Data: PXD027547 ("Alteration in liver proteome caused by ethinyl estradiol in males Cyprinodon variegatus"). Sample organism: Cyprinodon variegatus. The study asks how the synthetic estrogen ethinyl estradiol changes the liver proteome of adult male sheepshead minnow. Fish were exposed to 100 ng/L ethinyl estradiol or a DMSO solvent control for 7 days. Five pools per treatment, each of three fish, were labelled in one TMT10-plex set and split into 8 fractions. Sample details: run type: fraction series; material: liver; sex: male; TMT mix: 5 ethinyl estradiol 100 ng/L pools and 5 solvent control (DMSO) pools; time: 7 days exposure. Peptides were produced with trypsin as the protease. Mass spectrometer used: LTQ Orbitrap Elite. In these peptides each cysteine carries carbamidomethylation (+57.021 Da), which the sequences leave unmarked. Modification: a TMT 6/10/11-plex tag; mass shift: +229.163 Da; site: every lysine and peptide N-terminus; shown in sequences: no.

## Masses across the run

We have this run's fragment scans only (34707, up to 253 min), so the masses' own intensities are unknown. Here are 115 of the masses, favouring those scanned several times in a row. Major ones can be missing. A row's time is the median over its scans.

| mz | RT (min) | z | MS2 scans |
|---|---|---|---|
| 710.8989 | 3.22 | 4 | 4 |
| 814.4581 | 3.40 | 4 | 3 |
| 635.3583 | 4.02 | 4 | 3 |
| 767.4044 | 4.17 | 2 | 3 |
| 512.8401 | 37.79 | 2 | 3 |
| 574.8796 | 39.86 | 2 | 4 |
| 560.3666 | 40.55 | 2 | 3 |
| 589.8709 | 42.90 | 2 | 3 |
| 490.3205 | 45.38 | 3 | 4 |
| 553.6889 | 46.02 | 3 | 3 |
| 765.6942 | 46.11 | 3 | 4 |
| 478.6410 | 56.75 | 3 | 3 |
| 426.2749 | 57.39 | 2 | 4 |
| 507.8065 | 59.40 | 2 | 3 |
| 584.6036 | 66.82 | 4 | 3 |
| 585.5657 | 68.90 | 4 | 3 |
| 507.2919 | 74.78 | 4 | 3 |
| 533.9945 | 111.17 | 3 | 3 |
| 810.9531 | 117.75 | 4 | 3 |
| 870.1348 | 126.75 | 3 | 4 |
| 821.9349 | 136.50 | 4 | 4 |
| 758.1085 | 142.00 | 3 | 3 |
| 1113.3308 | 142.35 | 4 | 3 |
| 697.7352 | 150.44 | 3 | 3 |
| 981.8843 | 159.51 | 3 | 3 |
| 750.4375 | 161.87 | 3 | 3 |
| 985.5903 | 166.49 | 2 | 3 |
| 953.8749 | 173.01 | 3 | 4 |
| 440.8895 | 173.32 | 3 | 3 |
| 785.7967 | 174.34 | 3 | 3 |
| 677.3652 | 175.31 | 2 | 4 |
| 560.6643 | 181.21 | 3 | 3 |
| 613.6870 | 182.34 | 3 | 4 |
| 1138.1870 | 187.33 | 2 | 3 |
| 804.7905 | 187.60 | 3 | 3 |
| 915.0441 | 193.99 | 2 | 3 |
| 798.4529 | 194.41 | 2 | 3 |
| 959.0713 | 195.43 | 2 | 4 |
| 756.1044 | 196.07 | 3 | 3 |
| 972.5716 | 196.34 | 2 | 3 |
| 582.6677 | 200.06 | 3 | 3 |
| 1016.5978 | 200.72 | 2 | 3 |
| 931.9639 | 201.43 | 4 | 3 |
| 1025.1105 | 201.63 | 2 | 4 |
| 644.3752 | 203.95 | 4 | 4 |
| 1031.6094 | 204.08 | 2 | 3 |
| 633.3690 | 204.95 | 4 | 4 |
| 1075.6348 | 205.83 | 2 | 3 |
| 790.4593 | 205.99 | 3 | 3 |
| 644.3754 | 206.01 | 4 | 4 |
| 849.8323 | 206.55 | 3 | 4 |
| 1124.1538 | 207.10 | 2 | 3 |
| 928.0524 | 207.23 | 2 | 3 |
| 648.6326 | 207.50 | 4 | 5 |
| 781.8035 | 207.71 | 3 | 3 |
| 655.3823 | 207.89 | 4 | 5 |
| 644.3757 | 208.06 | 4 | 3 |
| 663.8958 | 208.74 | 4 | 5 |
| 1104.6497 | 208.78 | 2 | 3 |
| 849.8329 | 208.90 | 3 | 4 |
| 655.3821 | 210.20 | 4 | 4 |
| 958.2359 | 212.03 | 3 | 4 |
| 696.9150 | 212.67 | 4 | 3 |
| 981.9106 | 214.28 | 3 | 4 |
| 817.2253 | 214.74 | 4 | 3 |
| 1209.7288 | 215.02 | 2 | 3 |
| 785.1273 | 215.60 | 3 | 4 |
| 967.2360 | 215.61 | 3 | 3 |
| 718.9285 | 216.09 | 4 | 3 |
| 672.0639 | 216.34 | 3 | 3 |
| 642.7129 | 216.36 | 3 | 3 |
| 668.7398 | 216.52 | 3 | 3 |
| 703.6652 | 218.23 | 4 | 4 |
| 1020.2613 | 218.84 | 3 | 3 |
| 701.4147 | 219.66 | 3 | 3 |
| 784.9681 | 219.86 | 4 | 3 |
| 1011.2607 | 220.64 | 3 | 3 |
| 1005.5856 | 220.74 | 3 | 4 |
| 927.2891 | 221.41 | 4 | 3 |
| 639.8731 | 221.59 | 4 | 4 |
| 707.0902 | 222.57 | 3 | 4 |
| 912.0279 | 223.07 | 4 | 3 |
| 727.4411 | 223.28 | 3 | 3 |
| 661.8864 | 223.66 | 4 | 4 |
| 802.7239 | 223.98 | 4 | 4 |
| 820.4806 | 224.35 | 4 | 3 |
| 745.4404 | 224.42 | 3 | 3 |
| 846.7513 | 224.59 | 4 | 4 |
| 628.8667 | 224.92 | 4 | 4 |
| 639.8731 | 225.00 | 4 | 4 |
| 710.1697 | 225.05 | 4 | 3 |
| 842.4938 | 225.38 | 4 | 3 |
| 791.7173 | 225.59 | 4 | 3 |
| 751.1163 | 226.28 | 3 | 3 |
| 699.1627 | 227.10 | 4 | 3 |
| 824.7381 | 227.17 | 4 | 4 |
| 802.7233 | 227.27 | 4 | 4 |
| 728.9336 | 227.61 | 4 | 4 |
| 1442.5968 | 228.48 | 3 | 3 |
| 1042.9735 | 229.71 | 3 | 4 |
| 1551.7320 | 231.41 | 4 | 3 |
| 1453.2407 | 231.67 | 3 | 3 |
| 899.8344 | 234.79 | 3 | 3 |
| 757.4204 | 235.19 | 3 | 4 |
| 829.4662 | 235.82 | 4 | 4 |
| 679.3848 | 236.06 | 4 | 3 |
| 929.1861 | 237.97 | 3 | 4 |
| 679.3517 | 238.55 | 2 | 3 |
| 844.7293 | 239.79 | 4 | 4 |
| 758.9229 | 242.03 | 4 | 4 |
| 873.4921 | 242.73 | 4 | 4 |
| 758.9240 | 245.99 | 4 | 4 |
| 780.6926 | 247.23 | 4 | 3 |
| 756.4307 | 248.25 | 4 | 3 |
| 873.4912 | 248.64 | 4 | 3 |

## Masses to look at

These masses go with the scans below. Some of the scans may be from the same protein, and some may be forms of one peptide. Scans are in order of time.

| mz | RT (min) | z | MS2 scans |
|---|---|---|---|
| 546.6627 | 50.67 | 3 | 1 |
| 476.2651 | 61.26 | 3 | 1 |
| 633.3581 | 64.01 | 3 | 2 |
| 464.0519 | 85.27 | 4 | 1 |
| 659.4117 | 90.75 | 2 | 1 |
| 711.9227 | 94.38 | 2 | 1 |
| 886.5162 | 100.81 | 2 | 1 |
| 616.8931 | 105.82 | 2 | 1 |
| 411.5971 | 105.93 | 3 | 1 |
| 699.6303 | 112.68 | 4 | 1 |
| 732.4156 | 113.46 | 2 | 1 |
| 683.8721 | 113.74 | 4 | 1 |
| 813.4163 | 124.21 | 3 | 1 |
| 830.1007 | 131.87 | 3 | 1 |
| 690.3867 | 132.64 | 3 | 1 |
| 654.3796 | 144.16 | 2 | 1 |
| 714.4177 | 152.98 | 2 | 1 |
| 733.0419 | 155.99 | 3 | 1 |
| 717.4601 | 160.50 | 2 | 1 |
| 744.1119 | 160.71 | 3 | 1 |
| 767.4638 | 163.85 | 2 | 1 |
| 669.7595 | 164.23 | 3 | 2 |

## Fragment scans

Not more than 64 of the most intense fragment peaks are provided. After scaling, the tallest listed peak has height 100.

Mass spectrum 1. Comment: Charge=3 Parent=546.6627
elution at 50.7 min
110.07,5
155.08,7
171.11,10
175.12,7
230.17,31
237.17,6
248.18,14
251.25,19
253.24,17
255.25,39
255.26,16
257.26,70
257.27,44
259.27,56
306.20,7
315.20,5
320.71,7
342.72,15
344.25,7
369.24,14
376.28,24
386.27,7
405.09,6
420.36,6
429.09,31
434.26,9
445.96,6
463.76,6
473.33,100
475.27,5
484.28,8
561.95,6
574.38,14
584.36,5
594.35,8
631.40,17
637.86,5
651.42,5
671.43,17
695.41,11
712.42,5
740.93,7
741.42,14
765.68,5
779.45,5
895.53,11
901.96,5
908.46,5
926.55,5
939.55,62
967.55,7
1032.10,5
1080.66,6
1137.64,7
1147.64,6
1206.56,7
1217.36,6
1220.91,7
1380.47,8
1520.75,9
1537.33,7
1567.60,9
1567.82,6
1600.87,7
Fragment ions:
  473.33 y2
  939.55 a7
  230.17 tag ion
  376.28 y1
  671.43 y4
  574.38 y3
  695.41 b4-NH3
  484.28 b7^2
  594.35 b3-NH3
  1137.64 y9-H2O
  306.20 b3^2
  967.55 b7
  386.27 b1
  237.17 y2^2
  1147.64 b9-H2O
  926.55 y7
  712.42 b4
  475.27 b7-H2O^2
Top candidate: RPQTPGTPTPK
Estimated probability: 0.99

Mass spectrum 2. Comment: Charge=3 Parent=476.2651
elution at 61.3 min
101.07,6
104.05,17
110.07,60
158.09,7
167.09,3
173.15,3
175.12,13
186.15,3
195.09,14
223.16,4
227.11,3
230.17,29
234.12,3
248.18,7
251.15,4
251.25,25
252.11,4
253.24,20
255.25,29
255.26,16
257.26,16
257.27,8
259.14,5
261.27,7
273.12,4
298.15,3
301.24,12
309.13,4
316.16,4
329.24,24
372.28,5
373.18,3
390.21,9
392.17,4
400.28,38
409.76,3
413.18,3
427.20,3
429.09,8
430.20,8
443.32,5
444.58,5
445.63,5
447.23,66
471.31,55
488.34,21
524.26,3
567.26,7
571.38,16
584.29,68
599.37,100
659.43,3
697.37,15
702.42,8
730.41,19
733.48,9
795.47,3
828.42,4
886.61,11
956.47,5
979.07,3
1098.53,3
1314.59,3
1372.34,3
Fragment ions:
  599.37 b4
  584.29 y6
  447.23 y5
  110.07 immonium H
  471.31 b3
  400.28 b2
  230.17 tag ion
  329.24 b1
  730.41 b5
  104.05 immonium M
  571.38 a4
  697.37 y7
  195.09 int HG
  175.12 y1
  301.24 a1
  390.21 y4
  702.42 a5
  430.20 y5-NH3
  567.26 y6-NH3
  158.09 y1-NH3
  101.07 immonium Q
  956.47 y9
  372.28 a2
  443.32 a3
  259.14 y2-NH3
  316.16 y3-NH3
  828.42 y8
  273.12 int GGGT
  309.13 int HGGG
  252.11 int HGG
  223.16 int LH-CO
  251.15 int LH
  373.18 y4-NH3
  167.09 int HG-CO
Top candidate: VAAQMLHGGGTR
Estimated probability: 0.99

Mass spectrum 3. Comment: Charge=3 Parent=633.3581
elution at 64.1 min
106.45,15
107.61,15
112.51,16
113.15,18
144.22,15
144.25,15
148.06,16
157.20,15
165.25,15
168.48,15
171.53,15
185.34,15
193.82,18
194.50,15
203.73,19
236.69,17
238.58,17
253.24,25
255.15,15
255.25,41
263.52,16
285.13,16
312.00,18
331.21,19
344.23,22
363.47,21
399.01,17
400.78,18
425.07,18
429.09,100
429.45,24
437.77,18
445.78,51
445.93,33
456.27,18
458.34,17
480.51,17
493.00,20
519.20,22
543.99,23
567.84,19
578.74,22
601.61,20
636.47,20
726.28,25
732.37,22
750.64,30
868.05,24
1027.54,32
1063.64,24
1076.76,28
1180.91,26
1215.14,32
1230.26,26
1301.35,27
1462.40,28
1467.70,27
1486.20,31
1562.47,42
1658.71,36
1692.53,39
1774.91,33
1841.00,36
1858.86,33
Fragment ions: none made
Top candidate: no confident match

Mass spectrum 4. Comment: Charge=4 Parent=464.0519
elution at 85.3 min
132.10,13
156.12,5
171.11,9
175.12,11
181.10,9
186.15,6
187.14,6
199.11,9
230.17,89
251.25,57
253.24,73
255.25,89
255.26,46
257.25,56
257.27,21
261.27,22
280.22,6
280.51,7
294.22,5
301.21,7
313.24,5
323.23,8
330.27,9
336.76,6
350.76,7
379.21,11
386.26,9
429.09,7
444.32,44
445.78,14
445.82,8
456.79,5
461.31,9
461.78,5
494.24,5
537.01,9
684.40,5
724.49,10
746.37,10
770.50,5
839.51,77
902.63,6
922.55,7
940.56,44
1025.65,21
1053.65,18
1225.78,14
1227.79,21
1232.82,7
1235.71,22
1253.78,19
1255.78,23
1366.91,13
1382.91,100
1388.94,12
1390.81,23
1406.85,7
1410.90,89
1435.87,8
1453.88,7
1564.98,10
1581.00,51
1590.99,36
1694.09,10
Fragment ions:
  1382.91 a6
  1410.90 b6
  230.17 tag ion
  839.51 b3
  940.56 b4
  1590.99 b8-H2O
  1025.65 a5
  1053.65 b5
  132.10 y1
  724.49 b2
  537.01 b8^3
  922.55 b4-H2O
  280.51 b3^3
  461.78 b4-H2O^2
Top candidate: HKDTIKPTLL
Estimated probability: 0.98

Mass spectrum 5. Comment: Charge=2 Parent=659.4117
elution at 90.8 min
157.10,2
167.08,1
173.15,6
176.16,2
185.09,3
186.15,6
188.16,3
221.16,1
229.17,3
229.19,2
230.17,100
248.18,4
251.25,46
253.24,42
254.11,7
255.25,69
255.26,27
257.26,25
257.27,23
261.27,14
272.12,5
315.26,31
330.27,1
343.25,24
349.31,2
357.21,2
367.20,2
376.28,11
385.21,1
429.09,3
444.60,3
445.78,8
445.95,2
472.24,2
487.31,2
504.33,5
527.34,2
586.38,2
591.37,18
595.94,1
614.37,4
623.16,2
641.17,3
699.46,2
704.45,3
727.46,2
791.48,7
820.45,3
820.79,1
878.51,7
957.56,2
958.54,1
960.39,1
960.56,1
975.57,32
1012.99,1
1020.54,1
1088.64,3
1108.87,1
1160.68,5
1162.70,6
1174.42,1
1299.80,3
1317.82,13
Fragment ions:
  230.17 tag ion
  975.57 y7
  315.26 a1
  343.25 b1
  591.37 y3
  1317.82 precursor
  376.28 y1
  254.11 int PSS-H2O
  878.51 y6
  791.48 y5
  272.12 int PSS
  504.33 y2
  614.37 b4
  704.45 y4
  586.38 a4
  527.34 b3
  957.56 y7-H2O
  727.46 b5
  699.46 a5
  487.31 y2-NH3
  472.24 int PSSIS
  958.54 y7-NH3
  385.21 int PSSI
Top candidate: LPSSISQK
Estimated probability: 0.98

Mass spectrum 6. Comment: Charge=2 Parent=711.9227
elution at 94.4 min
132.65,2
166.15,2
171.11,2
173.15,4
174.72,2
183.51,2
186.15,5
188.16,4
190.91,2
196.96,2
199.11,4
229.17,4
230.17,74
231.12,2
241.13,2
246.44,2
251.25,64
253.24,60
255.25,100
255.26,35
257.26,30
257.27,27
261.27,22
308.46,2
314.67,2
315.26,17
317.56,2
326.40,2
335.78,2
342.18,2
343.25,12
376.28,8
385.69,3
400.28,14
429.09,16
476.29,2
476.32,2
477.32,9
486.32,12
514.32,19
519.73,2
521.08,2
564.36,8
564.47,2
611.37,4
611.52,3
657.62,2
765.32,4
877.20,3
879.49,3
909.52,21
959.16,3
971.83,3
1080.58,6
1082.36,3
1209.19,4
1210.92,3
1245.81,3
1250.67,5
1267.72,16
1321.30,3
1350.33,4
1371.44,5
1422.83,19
Fragment ions:
  230.17 tag ion
  909.52 y6
  1422.83 precursor
  514.32 b3
  315.26 a1
  400.28 b2
  486.32 a3
  343.25 b1
  477.32 y2
  376.28 y1
  564.36 y3
  1080.58 y8
  611.37 b4
Top candidate: IGNPTFSTK
Estimated probability: 0.99

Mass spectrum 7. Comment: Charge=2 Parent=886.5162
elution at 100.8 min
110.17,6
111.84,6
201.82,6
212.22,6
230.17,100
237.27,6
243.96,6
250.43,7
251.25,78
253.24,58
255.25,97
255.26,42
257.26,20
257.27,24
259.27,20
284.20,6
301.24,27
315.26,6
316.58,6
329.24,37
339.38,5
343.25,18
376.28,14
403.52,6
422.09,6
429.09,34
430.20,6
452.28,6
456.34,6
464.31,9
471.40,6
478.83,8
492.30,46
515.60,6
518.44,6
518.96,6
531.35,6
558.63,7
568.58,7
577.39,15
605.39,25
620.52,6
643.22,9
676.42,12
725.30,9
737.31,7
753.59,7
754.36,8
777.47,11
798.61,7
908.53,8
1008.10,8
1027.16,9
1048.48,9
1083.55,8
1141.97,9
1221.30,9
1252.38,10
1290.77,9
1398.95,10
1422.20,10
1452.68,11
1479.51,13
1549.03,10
Fragment ions:
  230.17 tag ion
  492.30 b2
  329.24 b1
  301.24 a1
  605.39 b3
  577.39 a3
  376.28 y1
  676.42 b4
  777.47 b5
  464.31 a2
  908.53 y7
Top candidate: VYIATSSGSTSIK
Estimated probability: 0.99

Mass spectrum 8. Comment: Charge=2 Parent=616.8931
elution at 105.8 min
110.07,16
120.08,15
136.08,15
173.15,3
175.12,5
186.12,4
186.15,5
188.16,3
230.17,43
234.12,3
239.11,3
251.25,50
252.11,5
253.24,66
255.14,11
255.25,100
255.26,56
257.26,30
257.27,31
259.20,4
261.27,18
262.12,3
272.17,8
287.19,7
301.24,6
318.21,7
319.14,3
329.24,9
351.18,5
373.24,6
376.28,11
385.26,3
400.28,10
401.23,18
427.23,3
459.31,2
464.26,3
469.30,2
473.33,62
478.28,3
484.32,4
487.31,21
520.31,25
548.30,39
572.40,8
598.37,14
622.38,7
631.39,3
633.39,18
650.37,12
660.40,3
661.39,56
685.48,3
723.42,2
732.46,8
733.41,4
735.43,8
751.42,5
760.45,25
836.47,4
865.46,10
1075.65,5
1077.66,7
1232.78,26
Fragment ions:
  473.33 y2
  661.39 b4
  230.17 tag ion
  548.30 b3
  1232.78 precursor
  760.45 b5
  520.31 a3
  633.39 a4
  401.23 b2
  120.08 immonium F
  376.28 y1
  732.46 a5
  572.40 y3
  287.19 b1
  373.24 a2
  259.20 a1
  685.48 y4
Top candidate: GNFLVPK
Estimated probability: 0.99
Likely interfering peptide: VASYTNFTHNVLPR (3+), giving y1 175.12, y2 272.17, y3 385.26, b2 400.28, y4 484.32, b3 487.31, y5 598.37, b4 650.37, y6 735.43, b5 751.42, y7 836.47, b6 865.46

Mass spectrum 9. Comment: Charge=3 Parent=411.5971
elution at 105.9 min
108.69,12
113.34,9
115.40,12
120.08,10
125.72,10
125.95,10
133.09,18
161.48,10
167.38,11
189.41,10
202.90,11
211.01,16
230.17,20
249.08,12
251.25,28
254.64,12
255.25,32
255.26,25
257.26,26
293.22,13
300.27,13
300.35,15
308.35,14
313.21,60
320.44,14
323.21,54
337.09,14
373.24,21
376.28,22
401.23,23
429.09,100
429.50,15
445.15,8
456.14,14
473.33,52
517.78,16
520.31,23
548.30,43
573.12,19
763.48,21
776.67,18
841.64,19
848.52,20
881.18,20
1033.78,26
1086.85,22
Same neutral mass as scan 8, at another charge and at about the same time. The peaks in common include that scan's b2, b3, y1 and y2.
Fragment ions:
  473.33 y2
  548.30 b3
  520.31 a3
  401.23 b2
  376.28 y1
  373.24 a2
  230.17 tag ion
  120.08 immonium F
Top candidate: GNFLVPK
Estimated probability: 0.90

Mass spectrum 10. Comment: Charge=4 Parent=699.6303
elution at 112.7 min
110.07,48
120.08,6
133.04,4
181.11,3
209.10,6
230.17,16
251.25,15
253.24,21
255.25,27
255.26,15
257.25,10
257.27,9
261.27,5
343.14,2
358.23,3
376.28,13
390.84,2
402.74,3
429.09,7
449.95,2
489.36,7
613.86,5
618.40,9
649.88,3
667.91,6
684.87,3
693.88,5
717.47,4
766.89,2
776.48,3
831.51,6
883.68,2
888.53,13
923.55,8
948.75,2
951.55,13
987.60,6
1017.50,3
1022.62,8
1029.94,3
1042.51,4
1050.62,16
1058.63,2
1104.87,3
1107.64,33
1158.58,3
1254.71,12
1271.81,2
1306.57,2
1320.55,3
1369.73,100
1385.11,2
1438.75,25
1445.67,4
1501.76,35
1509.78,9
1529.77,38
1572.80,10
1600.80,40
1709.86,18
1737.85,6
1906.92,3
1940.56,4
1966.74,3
Fragment ions:
  1369.73 b8
  110.07 immonium H
  1600.80 b10
  1529.77 b9
  1501.76 a9
  1107.64 b6
  1709.86 a11
  230.17 tag ion
  1050.62 b5
  888.53 y6
  951.55 b4
  376.28 y1
  1254.71 b7
  1572.80 a10
  618.40 y3
  1022.62 a5
  923.55 a4
  489.36 y2
  209.10 int AH
  987.60 y7
  1737.85 b11
  831.51 y5
  120.08 immonium F
  133.04 immonium C(cam)
  717.47 y4
  181.11 int AH-CO
  776.48 a3
  402.74 b3^2
  1058.63 y8
Top candidate: KGCFVGFDCAHAVGNVELK
Estimated probability: 0.99

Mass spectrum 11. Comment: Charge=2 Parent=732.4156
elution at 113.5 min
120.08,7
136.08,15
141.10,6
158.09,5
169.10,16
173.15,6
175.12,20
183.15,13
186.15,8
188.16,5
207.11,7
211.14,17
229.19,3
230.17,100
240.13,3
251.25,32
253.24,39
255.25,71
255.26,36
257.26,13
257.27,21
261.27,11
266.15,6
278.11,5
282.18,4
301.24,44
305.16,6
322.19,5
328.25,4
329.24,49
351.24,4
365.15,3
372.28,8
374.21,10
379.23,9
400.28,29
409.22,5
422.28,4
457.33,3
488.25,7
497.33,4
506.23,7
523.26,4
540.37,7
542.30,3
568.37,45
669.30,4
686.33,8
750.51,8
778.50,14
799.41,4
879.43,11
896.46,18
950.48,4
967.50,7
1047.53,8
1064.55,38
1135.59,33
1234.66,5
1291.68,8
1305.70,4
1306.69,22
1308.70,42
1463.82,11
Fragment ions:
  230.17 tag ion
  329.24 b1
  568.37 b4
  301.24 a1
  1064.55 y9
  1135.59 y10
  400.28 b2
  175.12 y1
  896.46 y7
  211.14 int PL
  169.10 int AP
  136.08 immonium Y
  778.50 b6
  183.15 int PL-CO
  1463.82 precursor
  879.43 y7-NH3
  374.21 int PLY
  379.23 int PAPL
  372.28 a2
  686.33 y5
  1047.53 y9-NH3
  750.51 a6
  506.23 y4-NH3
  488.25 int PLYN
  540.37 a4
  967.50 y8
  120.08 immonium F
  305.16 y2-NH3
  266.15 int PAP
  141.10 int AP-CO
  322.19 y2
  158.09 y1-NH3
  278.11 int YN
  409.22 y3
  669.30 y5-NH3
  497.33 b3
  799.41 y6
  282.18 int APL
  523.26 y4
  950.48 y8-NH3
  240.13 int APA
  542.30 int PAPLY
  365.15 int YNS
Top candidate: VAPAPLYNSFR
Estimated probability: 0.99

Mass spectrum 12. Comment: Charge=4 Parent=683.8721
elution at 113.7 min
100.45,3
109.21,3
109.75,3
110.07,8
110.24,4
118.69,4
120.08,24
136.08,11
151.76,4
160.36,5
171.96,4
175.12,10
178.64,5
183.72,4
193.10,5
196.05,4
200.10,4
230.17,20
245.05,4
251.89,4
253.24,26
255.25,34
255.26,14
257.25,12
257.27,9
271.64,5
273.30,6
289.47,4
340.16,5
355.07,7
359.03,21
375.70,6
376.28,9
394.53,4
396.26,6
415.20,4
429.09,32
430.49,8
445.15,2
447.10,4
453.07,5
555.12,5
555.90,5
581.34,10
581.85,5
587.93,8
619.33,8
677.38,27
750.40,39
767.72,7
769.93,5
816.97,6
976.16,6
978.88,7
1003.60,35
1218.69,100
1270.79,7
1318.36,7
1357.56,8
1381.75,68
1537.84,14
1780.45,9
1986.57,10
Fragment ions:
  1218.69 b8
  1381.75 b9
  750.40 y6
  1003.60 b5
  120.08 immonium F
  230.17 tag ion
  1537.84 b11
  136.08 immonium Y
  175.12 y1
  581.34 b7^2
  110.07 immonium H
  396.26 b3^2
  375.70 y6^2
  340.16 int PNQ
Top candidate: GKFPDSAGYVGFANLPNQVHR
Estimated probability: 0.90

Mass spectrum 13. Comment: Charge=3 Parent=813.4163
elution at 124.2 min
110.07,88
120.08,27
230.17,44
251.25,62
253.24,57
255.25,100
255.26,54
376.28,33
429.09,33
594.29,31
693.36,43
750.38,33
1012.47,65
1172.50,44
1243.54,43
Relative to scan 10, this peptide measures about 357.27 Da lighter. The peaks in common include scan 10's y1. Shifted by that mass: scan 10's b4 to 594.29 (b3 here), b5 to 693.36 (b4 here), b6 to 750.38 (b5 here), b8 to 1012.47 (b7 here), b9 to 1172.50 (b8 here).
Fragment ions:
  110.07 immonium H
  1012.47 b7
  1172.50 b8
  230.17 tag ion
  693.36 b4
  1243.54 b9
  376.28 y1
  750.38 b5
  594.29 b3
  120.08 immonium F
Top candidate: GCFVGFDCAHAVGNVELK
Estimated probability: 0.90

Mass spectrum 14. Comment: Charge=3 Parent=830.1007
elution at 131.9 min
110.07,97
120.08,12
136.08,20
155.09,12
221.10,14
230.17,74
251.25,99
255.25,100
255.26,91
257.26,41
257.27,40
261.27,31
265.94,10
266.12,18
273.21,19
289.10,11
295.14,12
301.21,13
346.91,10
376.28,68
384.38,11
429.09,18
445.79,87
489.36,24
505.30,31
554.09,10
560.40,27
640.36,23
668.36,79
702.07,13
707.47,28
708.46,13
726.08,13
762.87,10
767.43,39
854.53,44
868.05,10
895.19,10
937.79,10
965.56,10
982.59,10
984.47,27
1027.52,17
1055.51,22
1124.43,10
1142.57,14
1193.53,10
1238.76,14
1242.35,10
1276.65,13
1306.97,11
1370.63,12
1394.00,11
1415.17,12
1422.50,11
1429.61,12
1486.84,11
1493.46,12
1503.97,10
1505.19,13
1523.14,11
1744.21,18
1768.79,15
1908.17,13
Fragment ions:
  110.07 immonium H
  668.36 b4
  230.17 tag ion
  376.28 y1
  854.53 y5
  767.43 b5
  505.30 b3
  707.47 y4
  560.40 y3
  984.47 b7
  489.36 y2
  640.36 a4
  1055.51 b8
  136.08 immonium Y
  273.21 a1
  1027.52 a8
  301.21 b1
  120.08 immonium F
  289.10 int CGA
  982.59 y6
  965.56 y6-NH3
Top candidate: AFGYVCGAEGQHQFFAIK
Estimated probability: 0.99

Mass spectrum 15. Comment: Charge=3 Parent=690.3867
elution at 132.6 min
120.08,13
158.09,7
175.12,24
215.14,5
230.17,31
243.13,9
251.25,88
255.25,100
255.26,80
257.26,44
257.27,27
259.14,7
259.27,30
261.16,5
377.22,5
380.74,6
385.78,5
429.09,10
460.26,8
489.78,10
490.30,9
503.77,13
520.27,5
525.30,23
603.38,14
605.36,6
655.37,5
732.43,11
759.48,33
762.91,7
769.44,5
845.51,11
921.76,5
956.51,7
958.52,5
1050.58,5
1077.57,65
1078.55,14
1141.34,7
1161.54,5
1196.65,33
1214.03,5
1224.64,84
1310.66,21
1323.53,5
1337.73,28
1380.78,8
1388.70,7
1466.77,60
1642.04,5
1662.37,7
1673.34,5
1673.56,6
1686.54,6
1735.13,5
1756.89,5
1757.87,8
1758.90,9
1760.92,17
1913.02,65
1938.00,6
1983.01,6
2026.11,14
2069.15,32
Fragment ions:
  1224.64 b7
  1077.57 b6
  1466.77 b9
  1196.65 a7
  759.48 b3
  2069.15 precursor
  230.17 tag ion
  1337.73 b8
  175.12 y1
  1310.66 y11
  603.38 y5
  120.08 immonium F
  503.77 b5^2
  845.51 y7
  732.43 y6
  490.30 y4
  460.26 b4^2
  259.14 y2-NH3
  158.09 y1-NH3
  377.22 y3
Top candidate: GKDCSAFIEILTTR
Estimated probability: 0.99

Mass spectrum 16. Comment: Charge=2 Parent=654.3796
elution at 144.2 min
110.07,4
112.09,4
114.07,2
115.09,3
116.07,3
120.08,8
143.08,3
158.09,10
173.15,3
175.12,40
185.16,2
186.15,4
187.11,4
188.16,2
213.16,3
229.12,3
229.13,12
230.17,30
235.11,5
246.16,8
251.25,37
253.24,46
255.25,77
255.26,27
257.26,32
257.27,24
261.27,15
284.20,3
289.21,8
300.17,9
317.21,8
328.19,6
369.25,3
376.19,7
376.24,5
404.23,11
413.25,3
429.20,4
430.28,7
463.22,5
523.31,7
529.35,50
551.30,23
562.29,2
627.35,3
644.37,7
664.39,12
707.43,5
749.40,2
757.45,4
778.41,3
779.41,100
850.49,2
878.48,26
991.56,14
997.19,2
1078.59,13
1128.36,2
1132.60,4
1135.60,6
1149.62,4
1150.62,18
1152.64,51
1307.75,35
Fragment ions:
  779.41 b5
  529.35 y5
  175.12 y1
  1307.75 precursor
  230.17 tag ion
  878.48 b6
  551.30 b3
  991.56 b7
  664.39 b4
  229.13 y2-NH3
  404.23 b2
  158.09 y1-NH3
  300.17 y3-NH3
  246.16 y2
  120.08 immonium F
  289.21 a1
  317.21 b1
  644.37 y6
  430.28 y4
  376.19 int FLD
  523.31 a3
  328.19 int LDV
  463.22 int SFLD
  235.11 int SF
  376.24 a2
  757.45 y7
  112.09 immonium R-NH3
  115.09 int AA-CO
  284.20 int VLA
  143.08 int AA
  413.25 y4-NH3
  627.35 y6-NH3
  229.12 int LD
  213.16 int VL
  185.16 int VL-CO
  850.49 a6
Top candidate: SSFLDVLAAR
Estimated probability: 0.99

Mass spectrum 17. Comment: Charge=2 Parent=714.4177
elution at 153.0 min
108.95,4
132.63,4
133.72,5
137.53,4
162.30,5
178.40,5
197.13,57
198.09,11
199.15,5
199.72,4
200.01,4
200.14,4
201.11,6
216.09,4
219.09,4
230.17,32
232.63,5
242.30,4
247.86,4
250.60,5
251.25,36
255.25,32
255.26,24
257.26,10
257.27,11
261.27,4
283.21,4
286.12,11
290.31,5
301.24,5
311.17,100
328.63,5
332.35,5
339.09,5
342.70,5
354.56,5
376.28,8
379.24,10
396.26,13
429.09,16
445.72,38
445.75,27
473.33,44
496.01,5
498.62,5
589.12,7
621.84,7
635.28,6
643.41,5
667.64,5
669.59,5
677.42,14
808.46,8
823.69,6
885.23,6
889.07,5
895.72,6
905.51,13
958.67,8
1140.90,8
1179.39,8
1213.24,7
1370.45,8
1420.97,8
Fragment ions: none made
Top candidate: unassigned

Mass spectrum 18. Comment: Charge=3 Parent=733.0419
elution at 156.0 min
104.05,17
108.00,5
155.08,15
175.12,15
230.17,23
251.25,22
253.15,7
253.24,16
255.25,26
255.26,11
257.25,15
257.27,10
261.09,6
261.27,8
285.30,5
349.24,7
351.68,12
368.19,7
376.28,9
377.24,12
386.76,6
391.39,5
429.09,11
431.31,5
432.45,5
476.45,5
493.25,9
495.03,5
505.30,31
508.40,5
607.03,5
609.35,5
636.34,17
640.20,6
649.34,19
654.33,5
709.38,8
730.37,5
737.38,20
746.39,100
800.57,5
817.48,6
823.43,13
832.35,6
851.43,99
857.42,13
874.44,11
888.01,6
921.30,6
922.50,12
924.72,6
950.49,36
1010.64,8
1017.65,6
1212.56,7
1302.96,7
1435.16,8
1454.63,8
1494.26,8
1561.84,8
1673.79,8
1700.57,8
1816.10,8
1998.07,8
Fragment ions:
  746.39 y7
  851.43 b5
  950.49 b6
  505.30 b2
  230.17 tag ion
  737.38 b4
  649.34 y6
  104.05 immonium M
  636.34 b3
  155.08 int PG
  175.12 y1
  823.43 a5
  857.42 y8-NH3
  922.50 a6
  377.24 b1
  874.44 y8
  493.25 y4
  368.19 int PGVN
  349.24 a1
  261.09 int ME
Top candidate: FQMTNVMELQPGVNGFR
Estimated probability: 0.99

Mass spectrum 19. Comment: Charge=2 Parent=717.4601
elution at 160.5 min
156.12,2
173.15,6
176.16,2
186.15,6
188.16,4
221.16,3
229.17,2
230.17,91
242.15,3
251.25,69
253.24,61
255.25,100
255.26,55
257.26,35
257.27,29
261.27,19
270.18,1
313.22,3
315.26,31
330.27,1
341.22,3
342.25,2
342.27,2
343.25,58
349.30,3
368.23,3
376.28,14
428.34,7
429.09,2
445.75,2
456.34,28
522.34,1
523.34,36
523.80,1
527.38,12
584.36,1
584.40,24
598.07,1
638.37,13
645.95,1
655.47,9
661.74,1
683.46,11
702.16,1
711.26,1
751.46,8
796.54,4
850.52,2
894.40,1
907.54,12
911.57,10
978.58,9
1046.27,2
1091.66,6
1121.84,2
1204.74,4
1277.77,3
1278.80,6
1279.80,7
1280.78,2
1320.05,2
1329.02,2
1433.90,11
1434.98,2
Fragment ions:
  230.17 tag ion
  343.25 b1
  523.34 y2
  315.26 a1
  456.34 b2
  584.40 b4
  376.28 y1
  638.37 y3
  527.38 b3
  907.54 y6
  683.46 b5
  911.57 b7
  655.47 a5
  978.58 y7
  751.46 y4
  428.34 a2
  1091.66 y8
  796.54 b6
  341.22 int IAGV
  242.15 int IAG
  850.52 y5
  270.18 int GVL
Top candidate: LIAGVLDFK
Estimated probability: 0.99

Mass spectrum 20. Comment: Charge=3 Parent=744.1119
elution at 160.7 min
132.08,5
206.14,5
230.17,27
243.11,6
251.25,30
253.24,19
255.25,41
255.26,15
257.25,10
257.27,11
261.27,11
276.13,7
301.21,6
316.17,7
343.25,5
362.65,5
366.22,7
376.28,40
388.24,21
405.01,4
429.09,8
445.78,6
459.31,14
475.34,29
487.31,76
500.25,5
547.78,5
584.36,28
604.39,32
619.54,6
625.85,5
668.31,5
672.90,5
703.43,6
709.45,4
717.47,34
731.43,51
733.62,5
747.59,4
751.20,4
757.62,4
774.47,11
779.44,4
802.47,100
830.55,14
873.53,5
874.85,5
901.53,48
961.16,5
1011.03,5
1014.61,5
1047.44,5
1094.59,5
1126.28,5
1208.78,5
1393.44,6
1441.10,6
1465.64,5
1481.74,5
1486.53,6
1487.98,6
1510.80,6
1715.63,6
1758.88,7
Fragment ions:
  802.47 b6
  487.31 b3
  731.43 b5
  901.53 b7
  376.28 y1
  717.47 y4
  604.39 y3
  475.34 y2
  584.36 b4
  230.17 tag ion
  388.24 b2
  459.31 a3
  830.55 y5
  774.47 a6
  316.17 int PFA
  703.43 a5
  301.21 b1
  243.11 int NQ
  873.53 a7
  1014.61 b8
Top candidate: ASVPFAVIGSNQLIEVK
Estimated probability: 0.99

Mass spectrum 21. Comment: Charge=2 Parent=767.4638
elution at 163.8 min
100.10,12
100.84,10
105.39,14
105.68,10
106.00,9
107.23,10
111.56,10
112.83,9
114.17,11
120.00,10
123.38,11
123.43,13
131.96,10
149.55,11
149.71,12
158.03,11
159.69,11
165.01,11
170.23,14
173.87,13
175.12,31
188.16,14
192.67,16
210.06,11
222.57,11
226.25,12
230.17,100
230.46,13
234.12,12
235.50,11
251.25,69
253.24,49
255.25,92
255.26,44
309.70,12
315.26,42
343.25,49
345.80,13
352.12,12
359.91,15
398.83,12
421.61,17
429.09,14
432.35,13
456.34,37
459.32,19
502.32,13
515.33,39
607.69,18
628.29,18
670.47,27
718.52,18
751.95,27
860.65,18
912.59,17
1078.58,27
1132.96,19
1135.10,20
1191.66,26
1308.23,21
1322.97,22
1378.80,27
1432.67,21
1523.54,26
Fragment ions:
  230.17 tag ion
  343.25 b1
  315.26 a1
  515.33 y4
  456.34 b2
  175.12 y1
  1078.58 y9
  670.47 b4
Top candidate: LLLTYADNIIR
Estimated probability: 0.65

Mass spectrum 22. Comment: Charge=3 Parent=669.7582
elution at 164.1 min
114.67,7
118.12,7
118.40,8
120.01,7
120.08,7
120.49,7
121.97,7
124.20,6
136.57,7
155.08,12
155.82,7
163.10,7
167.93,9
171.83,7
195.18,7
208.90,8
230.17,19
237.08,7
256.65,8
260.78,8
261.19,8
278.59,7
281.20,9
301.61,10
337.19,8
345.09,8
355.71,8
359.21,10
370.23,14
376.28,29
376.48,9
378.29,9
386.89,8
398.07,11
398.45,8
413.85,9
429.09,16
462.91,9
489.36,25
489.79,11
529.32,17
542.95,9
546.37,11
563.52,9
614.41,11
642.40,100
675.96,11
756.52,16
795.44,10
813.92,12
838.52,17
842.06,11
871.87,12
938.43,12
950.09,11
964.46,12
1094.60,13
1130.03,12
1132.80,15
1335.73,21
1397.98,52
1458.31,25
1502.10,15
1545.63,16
Fragment ions:
  642.40 b4
  376.28 y1
  489.36 y2
  230.17 tag ion
  529.32 b3
  838.52 b6
  756.52 y5
  614.41 a4
  359.21 b1
Top candidate: ELGLPVGTAAIGPLIK
Estimated probability: 0.90

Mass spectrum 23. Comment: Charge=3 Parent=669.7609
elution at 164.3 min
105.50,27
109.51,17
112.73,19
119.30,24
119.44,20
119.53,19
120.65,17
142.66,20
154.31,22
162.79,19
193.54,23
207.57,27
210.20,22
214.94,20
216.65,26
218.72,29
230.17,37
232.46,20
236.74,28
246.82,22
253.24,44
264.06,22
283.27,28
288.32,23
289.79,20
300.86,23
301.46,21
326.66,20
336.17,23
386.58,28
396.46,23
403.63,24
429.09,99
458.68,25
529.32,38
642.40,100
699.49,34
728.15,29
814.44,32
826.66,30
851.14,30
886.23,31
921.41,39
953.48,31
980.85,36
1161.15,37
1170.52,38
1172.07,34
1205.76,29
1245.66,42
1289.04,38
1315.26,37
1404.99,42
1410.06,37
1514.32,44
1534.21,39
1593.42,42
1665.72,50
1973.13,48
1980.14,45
Fragment ions:
  642.40 b4
  529.32 b3
  230.17 tag ion
  699.49 y4
Top candidate: ELGLPVGTAAIGPLIK
Estimated probability: 0.40

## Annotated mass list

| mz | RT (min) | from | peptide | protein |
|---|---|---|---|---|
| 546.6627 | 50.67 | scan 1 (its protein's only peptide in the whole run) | RPQTPGTPTPK | Zona pellucida sperm-binding protein 4 (A0A3Q2FKU6) (rests on one peptide) |
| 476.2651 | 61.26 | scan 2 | VAAQMLHGGGTR | Carnitine O-acetyltransferase (A0A3Q2E176) |
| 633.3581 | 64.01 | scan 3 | no label | - |
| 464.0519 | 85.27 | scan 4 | HKDTIKPTLL | KYNU |
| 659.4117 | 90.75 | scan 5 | LPSSISQK | ATP-binding cassette, sub-family G (WHITE), member 2a (A0A3Q2GG84) |
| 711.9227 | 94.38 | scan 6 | IGNPTFSTK | Peptide-N(4)-(N-acetyl-beta-glucosaminyl)asparagine amidase (A0A3Q2CPZ5) |
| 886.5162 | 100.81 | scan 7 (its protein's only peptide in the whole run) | VYIATSSGSTSIK | SH3 domain-binding glutamic acid-rich-like protein 1 (A0A3Q2CJC7) (rests on one peptide) |
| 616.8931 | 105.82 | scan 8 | GNFLVPK | KYNU |
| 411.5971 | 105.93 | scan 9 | GNFLVPK | KYNU |
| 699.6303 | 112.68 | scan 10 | KGCFVGFDCAHAVGNVELK | KYNU |
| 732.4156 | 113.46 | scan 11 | VAPAPLYNSFR | KYNU |
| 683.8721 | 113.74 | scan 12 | GKFPDSAGYVGFANLPNQVHR | Zgc:63587 (A0A3Q2D9P2) |
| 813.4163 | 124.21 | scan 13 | GCFVGFDCAHAVGNVELK | KYNU |
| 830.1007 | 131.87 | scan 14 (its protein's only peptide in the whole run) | AFGYVCGAEGQHQFFAIK | DAB adaptor protein 2 (A0A3Q2FBV8) (rests on one peptide) |
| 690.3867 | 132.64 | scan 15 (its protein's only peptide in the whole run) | GKDCSAFIEILTTR | Annexin (A0A3Q2CCN7) (rests on one peptide) |
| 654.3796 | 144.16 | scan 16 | SSFLDVLAAR | ATP-binding cassette, sub-family G (WHITE), member 2a (A0A3Q2GG84) |
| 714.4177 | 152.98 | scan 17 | no label | - |
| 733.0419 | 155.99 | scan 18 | FQMTNVMELQPGVNGFR | KYNU |
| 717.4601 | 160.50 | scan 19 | LIAGVLDFK | Carnitine O-acetyltransferase (A0A3Q2E176) |
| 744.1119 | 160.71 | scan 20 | ASVPFAVIGSNQLIEVK | Zgc:63587 (A0A3Q2D9P2) |
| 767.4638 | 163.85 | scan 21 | LLLTYADNIIR (uncertain) | Peptide-N(4)-(N-acetyl-beta-glucosaminyl)asparagine amidase (A0A3Q2CPZ5), if the peptide is right |
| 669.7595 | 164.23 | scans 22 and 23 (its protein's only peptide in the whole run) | ELGLPVGTAAIGPLIK | Zinc phosphodiesterase ELAC protein 2 (A0A3Q2DP03) (rests on one peptide) |

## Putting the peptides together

- Scans 2 and 19: 2 peptides of Carnitine O-acetyltransferase (A0A3Q2E176). These scans cover residues 138-146 and 300-311 of its 573 residues.
- Scans 4, 8, 9, 10, 11, 13 and 18: 6 peptides of Kynureninase (KYNU, A0A3Q2EKS6). These scans cover residues 44-50, 243-261, 294-303, 314-330 and 435-445 of its 463 residues.
- Scans 5 and 16: 2 peptides of ATP-binding cassette, sub-family G (WHITE), member 2a (A0A3Q2GG84). These scans cover residues 76-85 and 137-144 of its 638 residues.
- Scans 12 and 20: 2 peptides of Zgc:63587 (A0A3Q2D9P2). These scans cover residues 8-28 and 232-248 of its 348 residues.